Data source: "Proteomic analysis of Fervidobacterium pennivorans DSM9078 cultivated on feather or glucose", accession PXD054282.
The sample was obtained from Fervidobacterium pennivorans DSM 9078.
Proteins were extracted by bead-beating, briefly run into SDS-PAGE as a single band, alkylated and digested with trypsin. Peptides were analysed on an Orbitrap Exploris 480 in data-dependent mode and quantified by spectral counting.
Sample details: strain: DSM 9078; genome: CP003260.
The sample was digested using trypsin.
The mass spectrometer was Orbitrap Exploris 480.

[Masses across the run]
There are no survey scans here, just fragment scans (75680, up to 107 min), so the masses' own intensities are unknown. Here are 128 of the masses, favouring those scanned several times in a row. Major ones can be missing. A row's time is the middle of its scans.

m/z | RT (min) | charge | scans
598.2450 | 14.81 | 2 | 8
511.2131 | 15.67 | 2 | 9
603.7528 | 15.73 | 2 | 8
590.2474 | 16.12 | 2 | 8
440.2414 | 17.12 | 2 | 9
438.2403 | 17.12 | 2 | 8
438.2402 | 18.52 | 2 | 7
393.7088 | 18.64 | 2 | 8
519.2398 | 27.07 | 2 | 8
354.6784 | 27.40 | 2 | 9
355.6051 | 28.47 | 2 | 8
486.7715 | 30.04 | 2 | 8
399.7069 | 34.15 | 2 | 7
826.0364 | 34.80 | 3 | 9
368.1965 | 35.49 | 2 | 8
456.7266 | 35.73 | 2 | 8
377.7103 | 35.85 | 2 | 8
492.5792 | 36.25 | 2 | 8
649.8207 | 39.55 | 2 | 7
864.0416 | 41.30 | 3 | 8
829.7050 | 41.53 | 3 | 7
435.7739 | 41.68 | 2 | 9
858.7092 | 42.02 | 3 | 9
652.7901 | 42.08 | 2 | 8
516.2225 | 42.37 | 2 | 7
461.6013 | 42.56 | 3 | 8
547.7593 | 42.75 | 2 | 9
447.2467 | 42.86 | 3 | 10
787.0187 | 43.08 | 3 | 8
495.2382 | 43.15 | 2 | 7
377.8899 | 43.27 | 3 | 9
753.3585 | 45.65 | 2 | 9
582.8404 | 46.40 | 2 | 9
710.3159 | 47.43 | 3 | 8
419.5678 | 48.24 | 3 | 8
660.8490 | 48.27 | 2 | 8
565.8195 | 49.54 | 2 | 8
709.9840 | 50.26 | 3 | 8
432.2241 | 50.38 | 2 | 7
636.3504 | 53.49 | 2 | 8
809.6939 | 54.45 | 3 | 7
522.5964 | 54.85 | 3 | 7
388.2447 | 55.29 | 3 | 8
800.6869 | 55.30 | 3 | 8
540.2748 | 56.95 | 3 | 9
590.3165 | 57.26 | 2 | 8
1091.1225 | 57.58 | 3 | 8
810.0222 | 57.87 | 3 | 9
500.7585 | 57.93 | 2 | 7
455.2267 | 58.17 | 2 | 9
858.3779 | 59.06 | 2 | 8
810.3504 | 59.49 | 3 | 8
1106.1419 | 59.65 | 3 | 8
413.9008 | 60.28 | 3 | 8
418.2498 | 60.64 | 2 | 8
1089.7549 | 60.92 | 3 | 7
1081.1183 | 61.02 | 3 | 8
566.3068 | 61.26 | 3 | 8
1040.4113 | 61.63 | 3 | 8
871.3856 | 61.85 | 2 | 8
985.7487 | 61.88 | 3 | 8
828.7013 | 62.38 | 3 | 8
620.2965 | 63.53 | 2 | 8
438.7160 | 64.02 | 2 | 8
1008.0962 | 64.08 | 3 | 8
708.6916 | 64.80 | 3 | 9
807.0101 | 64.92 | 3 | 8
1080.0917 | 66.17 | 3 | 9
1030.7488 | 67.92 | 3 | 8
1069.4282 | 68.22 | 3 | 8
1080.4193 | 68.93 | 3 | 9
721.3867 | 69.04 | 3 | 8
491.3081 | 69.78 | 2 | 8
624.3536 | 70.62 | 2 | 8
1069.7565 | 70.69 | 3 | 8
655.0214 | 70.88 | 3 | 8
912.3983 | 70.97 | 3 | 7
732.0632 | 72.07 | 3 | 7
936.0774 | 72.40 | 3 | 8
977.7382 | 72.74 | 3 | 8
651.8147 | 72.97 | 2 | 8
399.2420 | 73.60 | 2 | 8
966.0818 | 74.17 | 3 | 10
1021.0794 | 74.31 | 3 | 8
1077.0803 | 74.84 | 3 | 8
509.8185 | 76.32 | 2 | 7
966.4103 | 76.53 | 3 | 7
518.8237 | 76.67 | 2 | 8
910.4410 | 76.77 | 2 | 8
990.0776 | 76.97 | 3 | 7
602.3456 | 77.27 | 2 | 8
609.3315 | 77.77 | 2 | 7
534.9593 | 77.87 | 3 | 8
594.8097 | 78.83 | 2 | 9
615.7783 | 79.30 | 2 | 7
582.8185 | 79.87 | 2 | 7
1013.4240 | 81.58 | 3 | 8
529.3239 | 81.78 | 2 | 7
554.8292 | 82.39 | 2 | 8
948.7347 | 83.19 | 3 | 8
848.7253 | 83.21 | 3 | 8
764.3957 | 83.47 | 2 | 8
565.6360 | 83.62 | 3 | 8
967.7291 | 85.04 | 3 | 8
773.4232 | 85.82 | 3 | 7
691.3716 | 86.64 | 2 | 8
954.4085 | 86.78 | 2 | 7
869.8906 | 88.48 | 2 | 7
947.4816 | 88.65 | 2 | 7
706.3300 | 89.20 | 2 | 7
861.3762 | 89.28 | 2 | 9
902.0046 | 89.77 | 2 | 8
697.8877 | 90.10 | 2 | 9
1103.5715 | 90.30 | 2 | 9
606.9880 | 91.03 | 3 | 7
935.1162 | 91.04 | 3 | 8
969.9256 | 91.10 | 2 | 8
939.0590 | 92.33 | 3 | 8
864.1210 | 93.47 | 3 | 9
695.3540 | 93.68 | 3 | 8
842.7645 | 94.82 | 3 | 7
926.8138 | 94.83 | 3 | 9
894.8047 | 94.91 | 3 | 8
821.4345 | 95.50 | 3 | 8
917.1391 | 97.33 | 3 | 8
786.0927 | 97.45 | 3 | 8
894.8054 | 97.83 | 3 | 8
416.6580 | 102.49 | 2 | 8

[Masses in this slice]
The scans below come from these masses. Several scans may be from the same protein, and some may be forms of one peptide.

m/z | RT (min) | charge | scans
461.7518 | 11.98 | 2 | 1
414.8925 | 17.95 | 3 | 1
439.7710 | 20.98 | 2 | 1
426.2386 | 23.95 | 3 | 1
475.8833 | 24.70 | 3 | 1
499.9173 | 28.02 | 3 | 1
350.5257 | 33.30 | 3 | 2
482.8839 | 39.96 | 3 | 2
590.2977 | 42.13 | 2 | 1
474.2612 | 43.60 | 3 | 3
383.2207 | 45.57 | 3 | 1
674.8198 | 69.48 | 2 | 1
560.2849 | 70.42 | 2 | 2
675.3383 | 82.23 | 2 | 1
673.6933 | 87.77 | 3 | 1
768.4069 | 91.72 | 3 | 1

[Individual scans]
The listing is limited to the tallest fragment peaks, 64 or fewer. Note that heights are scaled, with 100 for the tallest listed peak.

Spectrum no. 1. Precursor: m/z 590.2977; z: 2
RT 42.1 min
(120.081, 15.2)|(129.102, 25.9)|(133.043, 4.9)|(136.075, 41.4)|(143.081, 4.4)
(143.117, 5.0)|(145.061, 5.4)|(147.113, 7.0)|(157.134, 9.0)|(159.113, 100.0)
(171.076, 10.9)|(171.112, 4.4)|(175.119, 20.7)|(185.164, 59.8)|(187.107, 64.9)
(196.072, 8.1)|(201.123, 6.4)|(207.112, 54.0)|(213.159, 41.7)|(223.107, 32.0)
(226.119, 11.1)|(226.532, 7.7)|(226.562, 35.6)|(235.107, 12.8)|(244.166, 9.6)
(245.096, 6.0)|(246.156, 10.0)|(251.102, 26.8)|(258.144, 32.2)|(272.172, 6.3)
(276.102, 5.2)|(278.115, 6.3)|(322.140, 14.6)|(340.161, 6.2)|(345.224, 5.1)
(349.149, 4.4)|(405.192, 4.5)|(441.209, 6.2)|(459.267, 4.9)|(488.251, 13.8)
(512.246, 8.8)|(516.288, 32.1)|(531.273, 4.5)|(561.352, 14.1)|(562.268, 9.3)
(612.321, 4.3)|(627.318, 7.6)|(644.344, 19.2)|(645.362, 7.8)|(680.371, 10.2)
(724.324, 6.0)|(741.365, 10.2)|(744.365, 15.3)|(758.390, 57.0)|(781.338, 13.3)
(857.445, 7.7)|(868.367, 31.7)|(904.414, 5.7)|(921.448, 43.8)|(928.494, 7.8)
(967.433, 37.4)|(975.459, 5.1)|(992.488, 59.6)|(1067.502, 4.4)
Assignments: 147.113 -> y1, 405.192 -> y3, 781.338 -> y7, 868.367 -> y8, 967.433 -> y9, 213.159 -> b2, 129.102 -> y1-H2O, 258.144 -> y2-H2O, 185.164 -> a2, 349.149 -> internal SGGF, 120.081 -> imm F
Candidate: IVVSGGFDEEK
Assignment confidence: secure
Other possibilities: nothing close
Source protein: nicotinate phosphoribosyltransferase (Ferpe_1087, H9UCE9)

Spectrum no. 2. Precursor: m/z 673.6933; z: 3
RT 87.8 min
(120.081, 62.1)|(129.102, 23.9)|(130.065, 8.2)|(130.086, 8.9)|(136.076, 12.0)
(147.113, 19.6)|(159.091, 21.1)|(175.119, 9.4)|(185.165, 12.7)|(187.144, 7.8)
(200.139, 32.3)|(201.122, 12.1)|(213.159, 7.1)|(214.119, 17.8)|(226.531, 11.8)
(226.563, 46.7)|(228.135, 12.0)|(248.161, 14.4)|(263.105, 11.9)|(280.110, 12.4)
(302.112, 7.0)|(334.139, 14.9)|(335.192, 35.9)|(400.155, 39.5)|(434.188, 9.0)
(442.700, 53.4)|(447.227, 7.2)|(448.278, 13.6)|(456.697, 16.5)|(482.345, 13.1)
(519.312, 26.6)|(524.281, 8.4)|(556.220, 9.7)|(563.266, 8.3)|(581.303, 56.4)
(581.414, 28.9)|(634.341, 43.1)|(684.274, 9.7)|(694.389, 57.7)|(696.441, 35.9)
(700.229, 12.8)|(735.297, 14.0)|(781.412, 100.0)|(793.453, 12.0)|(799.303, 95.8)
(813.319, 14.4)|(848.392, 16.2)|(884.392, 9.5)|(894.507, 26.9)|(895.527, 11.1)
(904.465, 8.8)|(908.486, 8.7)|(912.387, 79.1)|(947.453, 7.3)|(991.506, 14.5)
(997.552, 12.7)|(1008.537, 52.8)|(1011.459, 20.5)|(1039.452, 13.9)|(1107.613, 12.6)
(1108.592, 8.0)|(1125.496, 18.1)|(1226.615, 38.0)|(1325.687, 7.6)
Assignments: 175.119 -> y1, 524.281 -> y4, 581.303 -> y5, 694.389 -> y6, 793.453 -> y7, 908.486 -> y8, 482.345 -> b4, 581.414 -> b5, 696.441 -> b6, 997.552 -> b8, 1226.615 -> b10, 1325.687 -> b11, 120.081 -> imm F, 159.091 -> imm W
Candidate: RIVLVDWDNDVIGTTFR
Assignment confidence: secure
Other possibilities: nothing close
Source protein: nicotinate phosphoribosyltransferase (Ferpe_1087, H9UCE9)

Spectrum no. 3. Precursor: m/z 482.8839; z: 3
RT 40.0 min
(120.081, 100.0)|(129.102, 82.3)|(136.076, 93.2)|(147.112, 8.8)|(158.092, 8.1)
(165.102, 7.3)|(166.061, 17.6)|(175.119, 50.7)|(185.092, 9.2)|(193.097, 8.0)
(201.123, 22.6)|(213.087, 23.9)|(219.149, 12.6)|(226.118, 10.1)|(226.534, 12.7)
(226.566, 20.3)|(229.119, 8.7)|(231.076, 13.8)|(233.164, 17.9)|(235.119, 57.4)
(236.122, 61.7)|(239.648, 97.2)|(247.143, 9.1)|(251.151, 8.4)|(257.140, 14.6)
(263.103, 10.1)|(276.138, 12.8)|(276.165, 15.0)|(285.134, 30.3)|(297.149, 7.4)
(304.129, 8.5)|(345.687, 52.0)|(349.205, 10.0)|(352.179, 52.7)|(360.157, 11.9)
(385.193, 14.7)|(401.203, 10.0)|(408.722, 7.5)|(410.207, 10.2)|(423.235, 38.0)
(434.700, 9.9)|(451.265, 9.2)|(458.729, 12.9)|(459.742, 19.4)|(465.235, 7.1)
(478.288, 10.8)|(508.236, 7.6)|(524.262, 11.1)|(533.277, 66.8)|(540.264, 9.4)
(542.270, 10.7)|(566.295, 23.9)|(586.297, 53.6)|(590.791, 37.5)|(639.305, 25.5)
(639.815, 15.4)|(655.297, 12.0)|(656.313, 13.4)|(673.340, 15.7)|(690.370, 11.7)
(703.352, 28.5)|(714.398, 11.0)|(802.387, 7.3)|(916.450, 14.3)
Assignments: 175.119 -> y1, 276.165 -> y2, 423.235 -> y3, 586.297 -> y4, 714.398 -> y5, 916.450 -> y7, 458.729 -> y7++, 540.264 -> y8++, 158.092 -> y1-NH3, 304.129 -> b3-CH4SO, 120.081 -> imm F, 136.076 -> imm Y
Candidate: M(ox)GYYSDKYFTR
Assignment confidence: secure
Other possibilities: nothing close
Source protein: nicotinate phosphoribosyltransferase (Ferpe_1087, H9UCE9)

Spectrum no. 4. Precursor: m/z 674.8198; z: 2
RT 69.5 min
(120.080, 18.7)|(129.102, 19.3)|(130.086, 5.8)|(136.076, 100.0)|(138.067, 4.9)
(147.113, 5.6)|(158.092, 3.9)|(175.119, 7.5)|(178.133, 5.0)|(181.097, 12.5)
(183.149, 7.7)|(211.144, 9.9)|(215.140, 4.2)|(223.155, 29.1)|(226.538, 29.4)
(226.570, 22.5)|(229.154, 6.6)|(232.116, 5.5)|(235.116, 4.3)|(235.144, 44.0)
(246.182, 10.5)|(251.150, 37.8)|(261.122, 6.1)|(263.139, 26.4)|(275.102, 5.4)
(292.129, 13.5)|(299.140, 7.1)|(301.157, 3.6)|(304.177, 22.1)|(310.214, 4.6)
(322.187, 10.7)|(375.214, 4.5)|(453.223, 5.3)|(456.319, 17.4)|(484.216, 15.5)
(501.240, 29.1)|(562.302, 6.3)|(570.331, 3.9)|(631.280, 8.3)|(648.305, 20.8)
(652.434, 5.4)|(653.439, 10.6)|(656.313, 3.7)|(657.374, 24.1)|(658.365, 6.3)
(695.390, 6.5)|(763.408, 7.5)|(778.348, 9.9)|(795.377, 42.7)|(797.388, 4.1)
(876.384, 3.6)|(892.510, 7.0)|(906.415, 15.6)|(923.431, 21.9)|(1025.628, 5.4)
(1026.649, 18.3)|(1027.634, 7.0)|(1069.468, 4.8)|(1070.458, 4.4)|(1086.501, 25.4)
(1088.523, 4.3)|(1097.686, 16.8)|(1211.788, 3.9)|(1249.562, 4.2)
Assignments: 501.240 -> y4, 648.305 -> y5, 795.377 -> y6, 923.431 -> y7, 1086.501 -> y8, 1249.562 -> y9, 263.139 -> b2, 484.216 -> y4-NH3, 631.280 -> y5-NH3, 778.348 -> y6-NH3, 906.415 -> y7-NH3, 453.223 -> y7-H2O++, 1069.468 -> y8-NH3, 235.144 -> a2, 292.129 -> internal YQ, 120.080 -> imm F, 136.076 -> imm Y
Candidate: VYYQFFPRDN
Assignment confidence: secure
Other possibilities: nothing close
Source protein: nicotinate phosphoribosyltransferase (Ferpe_1087, H9UCE9)

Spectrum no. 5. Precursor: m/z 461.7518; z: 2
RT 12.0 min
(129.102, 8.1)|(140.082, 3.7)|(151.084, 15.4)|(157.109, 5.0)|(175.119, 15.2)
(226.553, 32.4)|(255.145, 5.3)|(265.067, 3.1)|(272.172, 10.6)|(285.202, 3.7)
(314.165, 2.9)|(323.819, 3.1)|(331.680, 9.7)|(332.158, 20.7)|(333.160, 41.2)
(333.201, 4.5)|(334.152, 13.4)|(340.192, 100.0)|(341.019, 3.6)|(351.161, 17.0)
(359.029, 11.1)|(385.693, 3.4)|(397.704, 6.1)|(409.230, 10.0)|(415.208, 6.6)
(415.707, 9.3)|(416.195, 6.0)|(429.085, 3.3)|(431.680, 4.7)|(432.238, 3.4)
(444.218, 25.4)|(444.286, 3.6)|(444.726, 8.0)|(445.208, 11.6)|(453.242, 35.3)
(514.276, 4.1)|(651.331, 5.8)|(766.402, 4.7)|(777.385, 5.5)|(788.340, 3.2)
Assignments: 175.119 -> y1, 272.172 -> y2, 409.230 -> y3, 340.192 -> y5++, 397.704 -> y6++, 514.276 -> b4, 651.331 -> b5, 157.109 -> y1-H2O, 255.145 -> y2-NH3, 331.680 -> y5-NH3++, 453.242 -> parent-NH3++
Candidate: KDNRHPR
Assignment confidence: secure
Other possibilities: nothing close
Source protein: nicotinate phosphoribosyltransferase (Ferpe_1087, H9UCE9)

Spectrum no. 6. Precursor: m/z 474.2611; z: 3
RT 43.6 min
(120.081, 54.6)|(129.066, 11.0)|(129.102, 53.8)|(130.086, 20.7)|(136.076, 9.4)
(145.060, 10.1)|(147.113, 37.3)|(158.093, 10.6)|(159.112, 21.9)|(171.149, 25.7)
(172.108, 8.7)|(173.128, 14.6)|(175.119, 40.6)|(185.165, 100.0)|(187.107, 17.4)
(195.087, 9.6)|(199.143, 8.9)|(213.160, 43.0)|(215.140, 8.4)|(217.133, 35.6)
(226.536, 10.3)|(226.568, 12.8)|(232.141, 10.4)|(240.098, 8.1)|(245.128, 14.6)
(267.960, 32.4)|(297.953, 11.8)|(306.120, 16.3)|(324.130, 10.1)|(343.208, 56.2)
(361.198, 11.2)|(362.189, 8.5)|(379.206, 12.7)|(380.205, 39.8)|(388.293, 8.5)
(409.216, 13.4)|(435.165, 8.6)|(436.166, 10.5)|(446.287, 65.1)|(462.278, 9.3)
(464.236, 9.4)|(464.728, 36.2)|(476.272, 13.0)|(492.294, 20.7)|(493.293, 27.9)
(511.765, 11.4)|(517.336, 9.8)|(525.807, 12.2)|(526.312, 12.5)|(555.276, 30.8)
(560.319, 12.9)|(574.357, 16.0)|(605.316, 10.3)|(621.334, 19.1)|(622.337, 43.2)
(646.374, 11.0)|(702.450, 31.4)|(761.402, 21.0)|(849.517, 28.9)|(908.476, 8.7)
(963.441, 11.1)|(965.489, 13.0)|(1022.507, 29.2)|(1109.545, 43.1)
Relative to scan 1, this peptide measures about 241.18 Da heavier. The peaks in common include that scan's b2 and y1. Shifted by that mass: that scan's y3 to 646.374 (y5 here), y7 to 1022.507 (y9 here), y8 to 1109.545 (y10 here).
Assignments: 147.113 -> y1, 388.293 -> y3, 517.336 -> y4, 646.374 -> y5, 761.402 -> y6, 908.476 -> y7, 965.489 -> y8, 1022.507 -> y9, 511.765 -> y9++, 1109.545 -> y10, 555.276 -> y10++, 213.160 -> b2, 129.102 -> y1-H2O, 130.086 -> y1-NH3, 185.165 -> a2, 120.081 -> imm F
Candidate: IVVSGGFDEEKIK
Assignment confidence: secure
Other possibilities: nothing close
Source protein: nicotinate phosphoribosyltransferase (Ferpe_1087, H9UCE9)

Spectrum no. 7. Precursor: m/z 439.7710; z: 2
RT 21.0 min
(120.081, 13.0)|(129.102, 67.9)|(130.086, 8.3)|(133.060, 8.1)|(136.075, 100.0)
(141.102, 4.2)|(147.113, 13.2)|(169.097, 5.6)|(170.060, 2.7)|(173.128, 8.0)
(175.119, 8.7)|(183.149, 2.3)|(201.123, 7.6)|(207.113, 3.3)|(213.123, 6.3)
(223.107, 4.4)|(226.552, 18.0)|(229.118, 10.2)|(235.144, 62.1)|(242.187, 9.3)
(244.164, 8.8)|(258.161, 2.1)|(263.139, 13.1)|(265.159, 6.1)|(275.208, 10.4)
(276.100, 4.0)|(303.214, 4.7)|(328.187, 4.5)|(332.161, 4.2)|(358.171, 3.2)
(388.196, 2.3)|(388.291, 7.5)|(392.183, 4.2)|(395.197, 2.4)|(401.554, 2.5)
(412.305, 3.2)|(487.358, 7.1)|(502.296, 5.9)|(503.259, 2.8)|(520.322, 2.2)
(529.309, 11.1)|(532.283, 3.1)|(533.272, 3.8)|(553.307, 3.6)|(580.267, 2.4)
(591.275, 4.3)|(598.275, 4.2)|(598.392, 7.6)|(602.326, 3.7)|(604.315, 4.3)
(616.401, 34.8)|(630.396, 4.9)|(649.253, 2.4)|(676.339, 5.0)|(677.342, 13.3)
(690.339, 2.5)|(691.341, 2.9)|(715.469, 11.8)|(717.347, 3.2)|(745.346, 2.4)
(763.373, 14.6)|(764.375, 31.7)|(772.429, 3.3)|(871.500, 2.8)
Assignments: 147.113 -> y1, 275.208 -> y2, 388.291 -> y3, 487.358 -> y4, 616.401 -> y5, 715.469 -> y6, 263.139 -> b2, 392.183 -> b3, 129.102 -> y1-H2O, 130.086 -> y1-NH3, 598.392 -> y5-H2O, 235.144 -> a2, 201.123 -> internal VE-CO, 229.118 -> internal VE, 242.187 -> internal LK, 328.187 -> internal VEV, 136.075 -> imm Y
Candidate: YVEVLKK
Assignment confidence: secure
Other possibilities: nothing close
Source protein: nicotinate phosphoribosyltransferase (Ferpe_1087, H9UCE9)

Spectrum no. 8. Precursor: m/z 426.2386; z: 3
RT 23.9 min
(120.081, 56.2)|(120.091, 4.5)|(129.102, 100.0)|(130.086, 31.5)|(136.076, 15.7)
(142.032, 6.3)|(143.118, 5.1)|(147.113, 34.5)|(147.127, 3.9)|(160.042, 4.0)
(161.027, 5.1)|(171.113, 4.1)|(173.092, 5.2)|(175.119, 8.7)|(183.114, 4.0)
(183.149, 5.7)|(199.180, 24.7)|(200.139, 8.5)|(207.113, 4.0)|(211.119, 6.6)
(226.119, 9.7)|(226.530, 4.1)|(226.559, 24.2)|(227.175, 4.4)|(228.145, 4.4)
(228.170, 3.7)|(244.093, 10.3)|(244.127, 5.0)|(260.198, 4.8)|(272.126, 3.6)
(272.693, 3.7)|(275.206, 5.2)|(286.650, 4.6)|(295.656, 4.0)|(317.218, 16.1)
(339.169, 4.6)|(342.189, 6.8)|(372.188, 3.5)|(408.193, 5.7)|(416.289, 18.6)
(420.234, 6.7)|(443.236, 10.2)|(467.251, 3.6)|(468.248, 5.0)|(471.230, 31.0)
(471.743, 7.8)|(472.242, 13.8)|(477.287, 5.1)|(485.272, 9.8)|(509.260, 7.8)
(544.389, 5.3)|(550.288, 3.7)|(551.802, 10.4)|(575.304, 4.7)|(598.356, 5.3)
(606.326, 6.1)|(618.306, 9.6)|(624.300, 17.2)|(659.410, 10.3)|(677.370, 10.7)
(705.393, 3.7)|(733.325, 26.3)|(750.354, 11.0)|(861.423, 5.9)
Assignments: 147.113 -> y1, 260.198 -> y2, 317.218 -> y3, 416.289 -> y4, 544.389 -> y5, 272.693 -> y5++, 659.410 -> y6, 228.145 -> b2, 342.189 -> b3, 471.230 -> b4, 618.306 -> b5, 733.325 -> b6, 861.423 -> b7, 509.260 -> b9++, 129.102 -> y1-H2O, 130.086 -> y1-NH3, 211.119 -> b2-NH3, 471.743 -> b8-H2O++, 472.242 -> b8-NH3++, 443.236 -> a4, 420.234 -> parent-H2O+++, 143.118 -> internal GL-CO, 171.113 -> internal GL, 228.170 -> internal KV, 244.093 -> internal NE, 244.127 -> internal DK, 120.081 -> imm F
Candidate: ARNEFDKVGLK
Assignment confidence: secure
Other possibilities: nothing close
Source protein: nicotinate phosphoribosyltransferase (Ferpe_1087, H9UCE9)

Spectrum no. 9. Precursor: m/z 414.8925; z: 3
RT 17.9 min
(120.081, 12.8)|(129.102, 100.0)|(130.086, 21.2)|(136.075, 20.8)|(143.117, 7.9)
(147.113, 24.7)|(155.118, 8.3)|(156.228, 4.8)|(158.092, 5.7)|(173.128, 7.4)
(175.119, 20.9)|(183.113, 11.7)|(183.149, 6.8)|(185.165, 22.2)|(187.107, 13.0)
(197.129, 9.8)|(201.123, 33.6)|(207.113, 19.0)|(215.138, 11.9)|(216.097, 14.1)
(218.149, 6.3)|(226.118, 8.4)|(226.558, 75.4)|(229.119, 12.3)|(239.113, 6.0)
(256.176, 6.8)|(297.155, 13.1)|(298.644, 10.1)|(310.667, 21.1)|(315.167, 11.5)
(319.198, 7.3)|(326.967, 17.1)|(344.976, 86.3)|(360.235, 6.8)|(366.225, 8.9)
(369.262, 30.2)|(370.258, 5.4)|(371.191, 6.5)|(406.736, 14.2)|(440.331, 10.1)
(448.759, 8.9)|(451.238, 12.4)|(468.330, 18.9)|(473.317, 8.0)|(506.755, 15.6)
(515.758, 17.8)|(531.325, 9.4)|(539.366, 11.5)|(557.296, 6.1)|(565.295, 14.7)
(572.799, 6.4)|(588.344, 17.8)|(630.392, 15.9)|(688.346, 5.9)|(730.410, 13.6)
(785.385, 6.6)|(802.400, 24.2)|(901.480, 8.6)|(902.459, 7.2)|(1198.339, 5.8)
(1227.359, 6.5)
Assignments: 147.113 -> y1, 218.149 -> y2, 688.346 -> y6, 802.400 -> y7, 901.480 -> y8, 451.238 -> y8++, 515.758 -> y9++, 565.295 -> y10++, 129.102 -> y1-H2O, 130.086 -> y1-NH3, 201.123 -> y2-NH3, 785.385 -> y7-NH3, 506.755 -> y9-H2O++, 185.165 -> a2
Candidate: IVEVNGRPC(cam)AK
Assignment confidence: secure
Other possibilities: nothing close
Source protein: nicotinate phosphoribosyltransferase (Ferpe_1087, H9UCE9)

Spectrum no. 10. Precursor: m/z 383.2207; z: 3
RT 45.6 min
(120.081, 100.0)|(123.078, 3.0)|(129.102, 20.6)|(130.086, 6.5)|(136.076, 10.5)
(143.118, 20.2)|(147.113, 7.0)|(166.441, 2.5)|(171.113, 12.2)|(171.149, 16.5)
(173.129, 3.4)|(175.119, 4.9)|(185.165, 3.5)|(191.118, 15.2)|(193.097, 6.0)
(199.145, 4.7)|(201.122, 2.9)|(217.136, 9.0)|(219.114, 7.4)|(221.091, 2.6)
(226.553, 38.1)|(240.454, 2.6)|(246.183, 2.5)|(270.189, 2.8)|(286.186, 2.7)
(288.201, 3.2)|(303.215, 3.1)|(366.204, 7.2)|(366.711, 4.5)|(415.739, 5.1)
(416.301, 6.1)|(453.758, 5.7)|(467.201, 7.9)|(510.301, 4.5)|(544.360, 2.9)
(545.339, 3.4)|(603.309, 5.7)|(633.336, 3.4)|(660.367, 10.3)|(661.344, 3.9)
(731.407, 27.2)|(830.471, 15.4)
Assignments: nothing assigned
Candidate: unknown

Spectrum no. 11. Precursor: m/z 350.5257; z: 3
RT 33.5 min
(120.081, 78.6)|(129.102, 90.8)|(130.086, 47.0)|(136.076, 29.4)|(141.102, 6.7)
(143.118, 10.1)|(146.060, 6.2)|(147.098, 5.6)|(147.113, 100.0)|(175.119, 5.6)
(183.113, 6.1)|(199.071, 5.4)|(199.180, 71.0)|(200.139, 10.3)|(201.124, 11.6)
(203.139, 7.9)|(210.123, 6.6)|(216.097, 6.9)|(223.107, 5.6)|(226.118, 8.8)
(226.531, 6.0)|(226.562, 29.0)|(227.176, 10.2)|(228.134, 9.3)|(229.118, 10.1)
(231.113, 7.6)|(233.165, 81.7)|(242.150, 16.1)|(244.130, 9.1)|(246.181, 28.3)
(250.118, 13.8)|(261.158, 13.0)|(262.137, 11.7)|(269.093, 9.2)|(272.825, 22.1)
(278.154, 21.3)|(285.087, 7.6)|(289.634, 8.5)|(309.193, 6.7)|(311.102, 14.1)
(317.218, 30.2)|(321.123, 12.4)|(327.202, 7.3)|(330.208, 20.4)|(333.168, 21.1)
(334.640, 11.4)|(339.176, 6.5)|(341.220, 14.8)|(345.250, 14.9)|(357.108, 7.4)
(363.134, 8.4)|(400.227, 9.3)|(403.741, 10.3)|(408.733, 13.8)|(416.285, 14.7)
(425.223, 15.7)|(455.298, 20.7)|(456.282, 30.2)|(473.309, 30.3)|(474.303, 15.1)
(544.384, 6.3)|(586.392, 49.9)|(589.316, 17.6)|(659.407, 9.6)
Compared with scan 8, this peptide measures about 227.14 Da lighter. The peaks in common include that scan's y1, y3, y4, y5 and y6.
Assignments: 147.113 -> y1, 317.218 -> y3, 416.285 -> y4, 544.384 -> y5, 659.407 -> y6, 330.208 -> y6++, 403.741 -> y7++, 129.102 -> y1-H2O, 130.086 -> y1-NH3, 216.097 -> a2, 120.081 -> imm F
Candidate: NEFDKVGLK
Assignment confidence: secure
Other possibilities: nothing close
Source protein: nicotinate phosphoribosyltransferase (Ferpe_1087, H9UCE9)

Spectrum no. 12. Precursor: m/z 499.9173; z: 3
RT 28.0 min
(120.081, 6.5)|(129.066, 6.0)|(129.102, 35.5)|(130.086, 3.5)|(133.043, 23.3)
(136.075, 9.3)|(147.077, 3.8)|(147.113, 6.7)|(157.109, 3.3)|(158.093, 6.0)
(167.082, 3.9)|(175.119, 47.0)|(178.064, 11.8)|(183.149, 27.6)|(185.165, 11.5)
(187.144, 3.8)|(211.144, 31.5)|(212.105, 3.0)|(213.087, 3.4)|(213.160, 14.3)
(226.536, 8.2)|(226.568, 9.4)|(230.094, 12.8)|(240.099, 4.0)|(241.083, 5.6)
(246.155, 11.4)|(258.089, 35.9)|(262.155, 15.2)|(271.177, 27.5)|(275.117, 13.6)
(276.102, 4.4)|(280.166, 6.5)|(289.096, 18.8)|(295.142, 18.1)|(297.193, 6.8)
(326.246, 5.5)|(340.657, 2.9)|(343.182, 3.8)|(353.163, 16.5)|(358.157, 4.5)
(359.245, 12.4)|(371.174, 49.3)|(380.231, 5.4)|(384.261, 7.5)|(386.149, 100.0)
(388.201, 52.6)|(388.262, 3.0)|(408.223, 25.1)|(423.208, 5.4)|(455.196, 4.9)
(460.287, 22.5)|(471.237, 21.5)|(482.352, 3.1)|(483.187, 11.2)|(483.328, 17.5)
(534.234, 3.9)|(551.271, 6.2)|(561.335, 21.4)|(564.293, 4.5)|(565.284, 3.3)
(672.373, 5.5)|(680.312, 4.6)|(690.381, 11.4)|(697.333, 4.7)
Assignments: nothing assigned
Candidate: no confident match

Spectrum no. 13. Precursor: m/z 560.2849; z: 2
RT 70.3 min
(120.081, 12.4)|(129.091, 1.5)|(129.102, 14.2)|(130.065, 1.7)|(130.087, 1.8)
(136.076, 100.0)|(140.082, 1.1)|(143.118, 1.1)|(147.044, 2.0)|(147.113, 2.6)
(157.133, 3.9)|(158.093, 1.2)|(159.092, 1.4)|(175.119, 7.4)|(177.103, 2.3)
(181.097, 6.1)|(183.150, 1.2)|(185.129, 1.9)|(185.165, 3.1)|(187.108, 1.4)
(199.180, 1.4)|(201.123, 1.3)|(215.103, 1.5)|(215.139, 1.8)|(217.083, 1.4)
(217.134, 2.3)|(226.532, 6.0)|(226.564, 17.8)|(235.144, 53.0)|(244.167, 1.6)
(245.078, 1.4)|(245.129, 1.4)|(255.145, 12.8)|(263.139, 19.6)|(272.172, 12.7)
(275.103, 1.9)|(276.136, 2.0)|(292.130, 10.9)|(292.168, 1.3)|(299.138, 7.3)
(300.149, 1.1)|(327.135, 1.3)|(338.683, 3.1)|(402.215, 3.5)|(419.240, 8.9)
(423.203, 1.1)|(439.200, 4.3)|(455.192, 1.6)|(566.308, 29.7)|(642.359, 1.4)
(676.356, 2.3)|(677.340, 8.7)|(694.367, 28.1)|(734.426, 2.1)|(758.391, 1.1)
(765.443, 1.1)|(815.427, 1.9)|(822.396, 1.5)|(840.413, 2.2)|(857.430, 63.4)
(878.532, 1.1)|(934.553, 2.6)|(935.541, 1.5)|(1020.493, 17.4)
Against scan 4, this peptide measures about 229.07 Da lighter. Recurring here: that scan's b2. Moved by the same mass: scan 4's y4 to 272.172 (y2 here), y5 to 419.240 (y3 here), y6 to 566.308 (y4 here), y7 to 694.367 (y5 here), y8 to 857.430 (y6 here).
Assignments: 175.119 -> y1, 272.172 -> y2, 419.240 -> y3, 566.308 -> y4, 694.367 -> y5, 857.430 -> y6, 1020.493 -> y7, 263.139 -> b2, 158.093 -> y1-NH3, 255.145 -> y2-NH3, 402.215 -> y3-NH3, 677.340 -> y5-NH3, 245.129 -> b2-H2O, 235.144 -> a2, 276.136 -> internal QF, 292.130 -> internal YQ, 299.138 -> internal YY-CO, 327.135 -> internal YY, 423.203 -> internal QFF, 439.200 -> internal YQF, 455.192 -> internal YYQ, 120.081 -> imm F, 136.076 -> imm Y
Candidate: VYYQFFPR
Assignment confidence: secure
Other possibilities: nothing close
Source protein: nicotinate phosphoribosyltransferase (Ferpe_1087, H9UCE9)

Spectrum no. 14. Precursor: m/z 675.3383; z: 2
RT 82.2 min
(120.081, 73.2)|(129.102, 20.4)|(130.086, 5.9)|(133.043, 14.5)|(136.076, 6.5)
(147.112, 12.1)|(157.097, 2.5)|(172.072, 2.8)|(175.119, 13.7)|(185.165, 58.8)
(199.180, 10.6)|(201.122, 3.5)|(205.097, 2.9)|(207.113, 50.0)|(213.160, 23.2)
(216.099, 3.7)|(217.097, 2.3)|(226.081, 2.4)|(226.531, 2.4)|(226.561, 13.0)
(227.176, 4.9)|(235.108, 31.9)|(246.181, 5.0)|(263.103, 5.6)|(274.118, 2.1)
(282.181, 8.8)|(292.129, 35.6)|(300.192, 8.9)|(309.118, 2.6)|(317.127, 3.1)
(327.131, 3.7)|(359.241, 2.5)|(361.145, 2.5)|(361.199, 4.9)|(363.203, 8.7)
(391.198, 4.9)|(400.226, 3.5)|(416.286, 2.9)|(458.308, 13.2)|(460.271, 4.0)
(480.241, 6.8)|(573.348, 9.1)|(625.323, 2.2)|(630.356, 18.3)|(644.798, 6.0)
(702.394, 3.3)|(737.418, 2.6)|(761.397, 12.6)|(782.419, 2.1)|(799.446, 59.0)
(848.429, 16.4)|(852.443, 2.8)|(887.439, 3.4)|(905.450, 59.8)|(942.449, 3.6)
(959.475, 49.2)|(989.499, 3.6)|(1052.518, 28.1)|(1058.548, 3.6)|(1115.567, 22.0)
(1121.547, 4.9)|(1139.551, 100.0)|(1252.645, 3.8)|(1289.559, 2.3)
Assignments: 175.119 -> y1, 361.199 -> y2, 460.271 -> y3, 573.348 -> y4, 702.394 -> y5, 799.446 -> y6, 400.226 -> y6++, 959.475 -> y7, 480.241 -> y7++, 1058.548 -> y8, 1115.567 -> y9, 235.108 -> b2, 292.129 -> b3, 391.198 -> b4, 782.419 -> y6-NH3, 942.449 -> y7-NH3, 217.097 -> b2-H2O, 274.118 -> b3-H2O, 207.113 -> a2, 363.203 -> a4, 129.102 -> internal GV-CO, 157.097 -> internal GV, 185.165 -> internal LV-CO, 205.097 -> internal FG, 213.160 -> internal LV, 317.127 -> internal GVC(cam), 120.081 -> imm F, 133.043 -> imm C(cam)
Candidate: SFGVC(cam)PELVWR
Assignment confidence: secure
Other possibilities: nothing close
Source protein: nicotinate phosphoribosyltransferase (Ferpe_1087, H9UCE9)

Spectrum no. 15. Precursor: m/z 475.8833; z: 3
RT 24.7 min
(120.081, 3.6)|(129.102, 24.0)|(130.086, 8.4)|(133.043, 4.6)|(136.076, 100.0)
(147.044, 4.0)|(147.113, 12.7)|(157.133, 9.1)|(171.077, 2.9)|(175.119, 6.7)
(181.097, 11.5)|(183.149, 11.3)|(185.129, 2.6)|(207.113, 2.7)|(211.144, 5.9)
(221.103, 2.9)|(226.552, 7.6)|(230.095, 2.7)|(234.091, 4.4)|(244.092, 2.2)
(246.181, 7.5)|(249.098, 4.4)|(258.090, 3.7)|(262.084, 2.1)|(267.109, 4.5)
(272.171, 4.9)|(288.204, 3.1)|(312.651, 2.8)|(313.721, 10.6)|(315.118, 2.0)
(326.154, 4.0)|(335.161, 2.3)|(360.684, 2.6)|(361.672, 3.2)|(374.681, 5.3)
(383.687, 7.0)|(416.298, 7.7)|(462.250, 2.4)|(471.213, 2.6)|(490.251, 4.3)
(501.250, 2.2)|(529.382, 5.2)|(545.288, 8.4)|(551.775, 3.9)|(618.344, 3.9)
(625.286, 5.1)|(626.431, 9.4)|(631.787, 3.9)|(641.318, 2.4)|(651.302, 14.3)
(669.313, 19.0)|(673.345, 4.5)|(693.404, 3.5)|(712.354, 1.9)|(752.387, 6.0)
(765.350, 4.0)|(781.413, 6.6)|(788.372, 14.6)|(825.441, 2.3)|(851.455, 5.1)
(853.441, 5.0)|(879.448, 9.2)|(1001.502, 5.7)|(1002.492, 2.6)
Assignments: 147.113 -> y1, 246.181 -> y2, 490.251 -> y4, 618.344 -> y5, 781.413 -> y6, 1001.502 -> y8, 501.250 -> y8++, 551.775 -> y9++, 631.787 -> y10++, 129.102 -> y1-H2O, 130.086 -> y1-NH3, 133.043 -> imm C(cam), 136.076 -> imm Y
Candidate: YC(cam)TGYYKDEVK
Assignment confidence: secure
Other possibilities: nothing close
Source protein: nicotinate phosphoribosyltransferase (Ferpe_1087, H9UCE9)

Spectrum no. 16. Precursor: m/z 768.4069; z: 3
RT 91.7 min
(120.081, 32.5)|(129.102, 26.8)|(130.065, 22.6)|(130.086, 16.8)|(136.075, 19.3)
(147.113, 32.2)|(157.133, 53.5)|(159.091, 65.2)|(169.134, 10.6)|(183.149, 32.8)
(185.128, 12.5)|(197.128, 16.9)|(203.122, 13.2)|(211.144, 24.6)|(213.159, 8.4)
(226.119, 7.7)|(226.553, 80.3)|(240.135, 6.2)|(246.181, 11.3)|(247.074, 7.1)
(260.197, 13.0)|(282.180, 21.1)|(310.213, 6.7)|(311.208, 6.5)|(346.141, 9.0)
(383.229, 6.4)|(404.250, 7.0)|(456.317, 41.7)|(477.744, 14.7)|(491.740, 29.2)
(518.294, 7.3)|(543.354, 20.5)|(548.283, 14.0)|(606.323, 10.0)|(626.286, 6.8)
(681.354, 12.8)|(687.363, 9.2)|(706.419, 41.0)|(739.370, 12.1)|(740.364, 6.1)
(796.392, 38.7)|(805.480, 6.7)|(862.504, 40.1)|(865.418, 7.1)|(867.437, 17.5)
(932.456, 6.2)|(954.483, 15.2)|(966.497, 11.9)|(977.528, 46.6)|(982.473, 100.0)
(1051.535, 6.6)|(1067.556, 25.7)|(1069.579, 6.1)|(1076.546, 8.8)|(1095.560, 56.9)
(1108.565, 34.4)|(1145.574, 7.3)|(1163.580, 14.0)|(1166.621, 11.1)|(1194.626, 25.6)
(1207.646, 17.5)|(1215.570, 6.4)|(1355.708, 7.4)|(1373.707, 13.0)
Assignments: nothing assigned
Candidate: unidentified
Seems to contain ions of: NERPEIGWIVMDGVYSPVLK, 3+, precursor 768.07. Ions: 147.113 -> y1, 260.197 -> y2, 456.317 -> y4, 543.354 -> y5, 626.286 -> b5, 739.370 -> b6, 796.392 -> b7, 805.480 -> y7, 862.504 -> y8, 977.528 -> y9, 982.473 -> b8, 1095.560 -> b9, 1108.565 -> y10, 1194.626 -> b10, 1207.646 -> y11

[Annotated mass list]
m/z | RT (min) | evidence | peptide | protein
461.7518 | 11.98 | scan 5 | KDNRHPR | nicotinate phosphoribosyltransferase (H9UCE9)
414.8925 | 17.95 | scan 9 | IVEVNGRPC(cam)AK | nicotinate phosphoribosyltransferase (H9UCE9)
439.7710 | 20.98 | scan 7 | YVEVLKK | nicotinate phosphoribosyltransferase (H9UCE9)
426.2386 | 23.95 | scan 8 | ARNEFDKVGLK | nicotinate phosphoribosyltransferase (H9UCE9)
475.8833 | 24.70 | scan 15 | YC(cam)TGYYKDEVK | nicotinate phosphoribosyltransferase (H9UCE9)
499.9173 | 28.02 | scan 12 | not assigned | -
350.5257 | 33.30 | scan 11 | NEFDKVGLK | nicotinate phosphoribosyltransferase (H9UCE9)
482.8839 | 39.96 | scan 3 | M(ox)GYYSDKYFTR | nicotinate phosphoribosyltransferase (H9UCE9)
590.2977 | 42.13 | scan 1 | IVVSGGFDEEK | nicotinate phosphoribosyltransferase (H9UCE9)
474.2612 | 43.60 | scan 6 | IVVSGGFDEEKIK | nicotinate phosphoribosyltransferase (H9UCE9)
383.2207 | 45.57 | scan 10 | not assigned | -
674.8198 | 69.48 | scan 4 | VYYQFFPRDN | nicotinate phosphoribosyltransferase (H9UCE9)
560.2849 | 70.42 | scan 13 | VYYQFFPR | nicotinate phosphoribosyltransferase (H9UCE9)
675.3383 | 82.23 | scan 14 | SFGVC(cam)PELVWR | nicotinate phosphoribosyltransferase (H9UCE9)
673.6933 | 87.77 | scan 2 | RIVLVDWDNDVIGTTFR | nicotinate phosphoribosyltransferase (H9UCE9)
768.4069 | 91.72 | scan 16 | not assigned | -

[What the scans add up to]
- Scans 1, 2, 3, 4, 5, 6, 7, 8, 9, 11, 13, 14 and 15: 13 peptides of nicotinate phosphoribosyltransferase (Ferpe_1087, H9UCE9). These scans cover residues 26-59, 74-84, 270-286, 341-362, 366-378 and 407-417 of its 438 residues.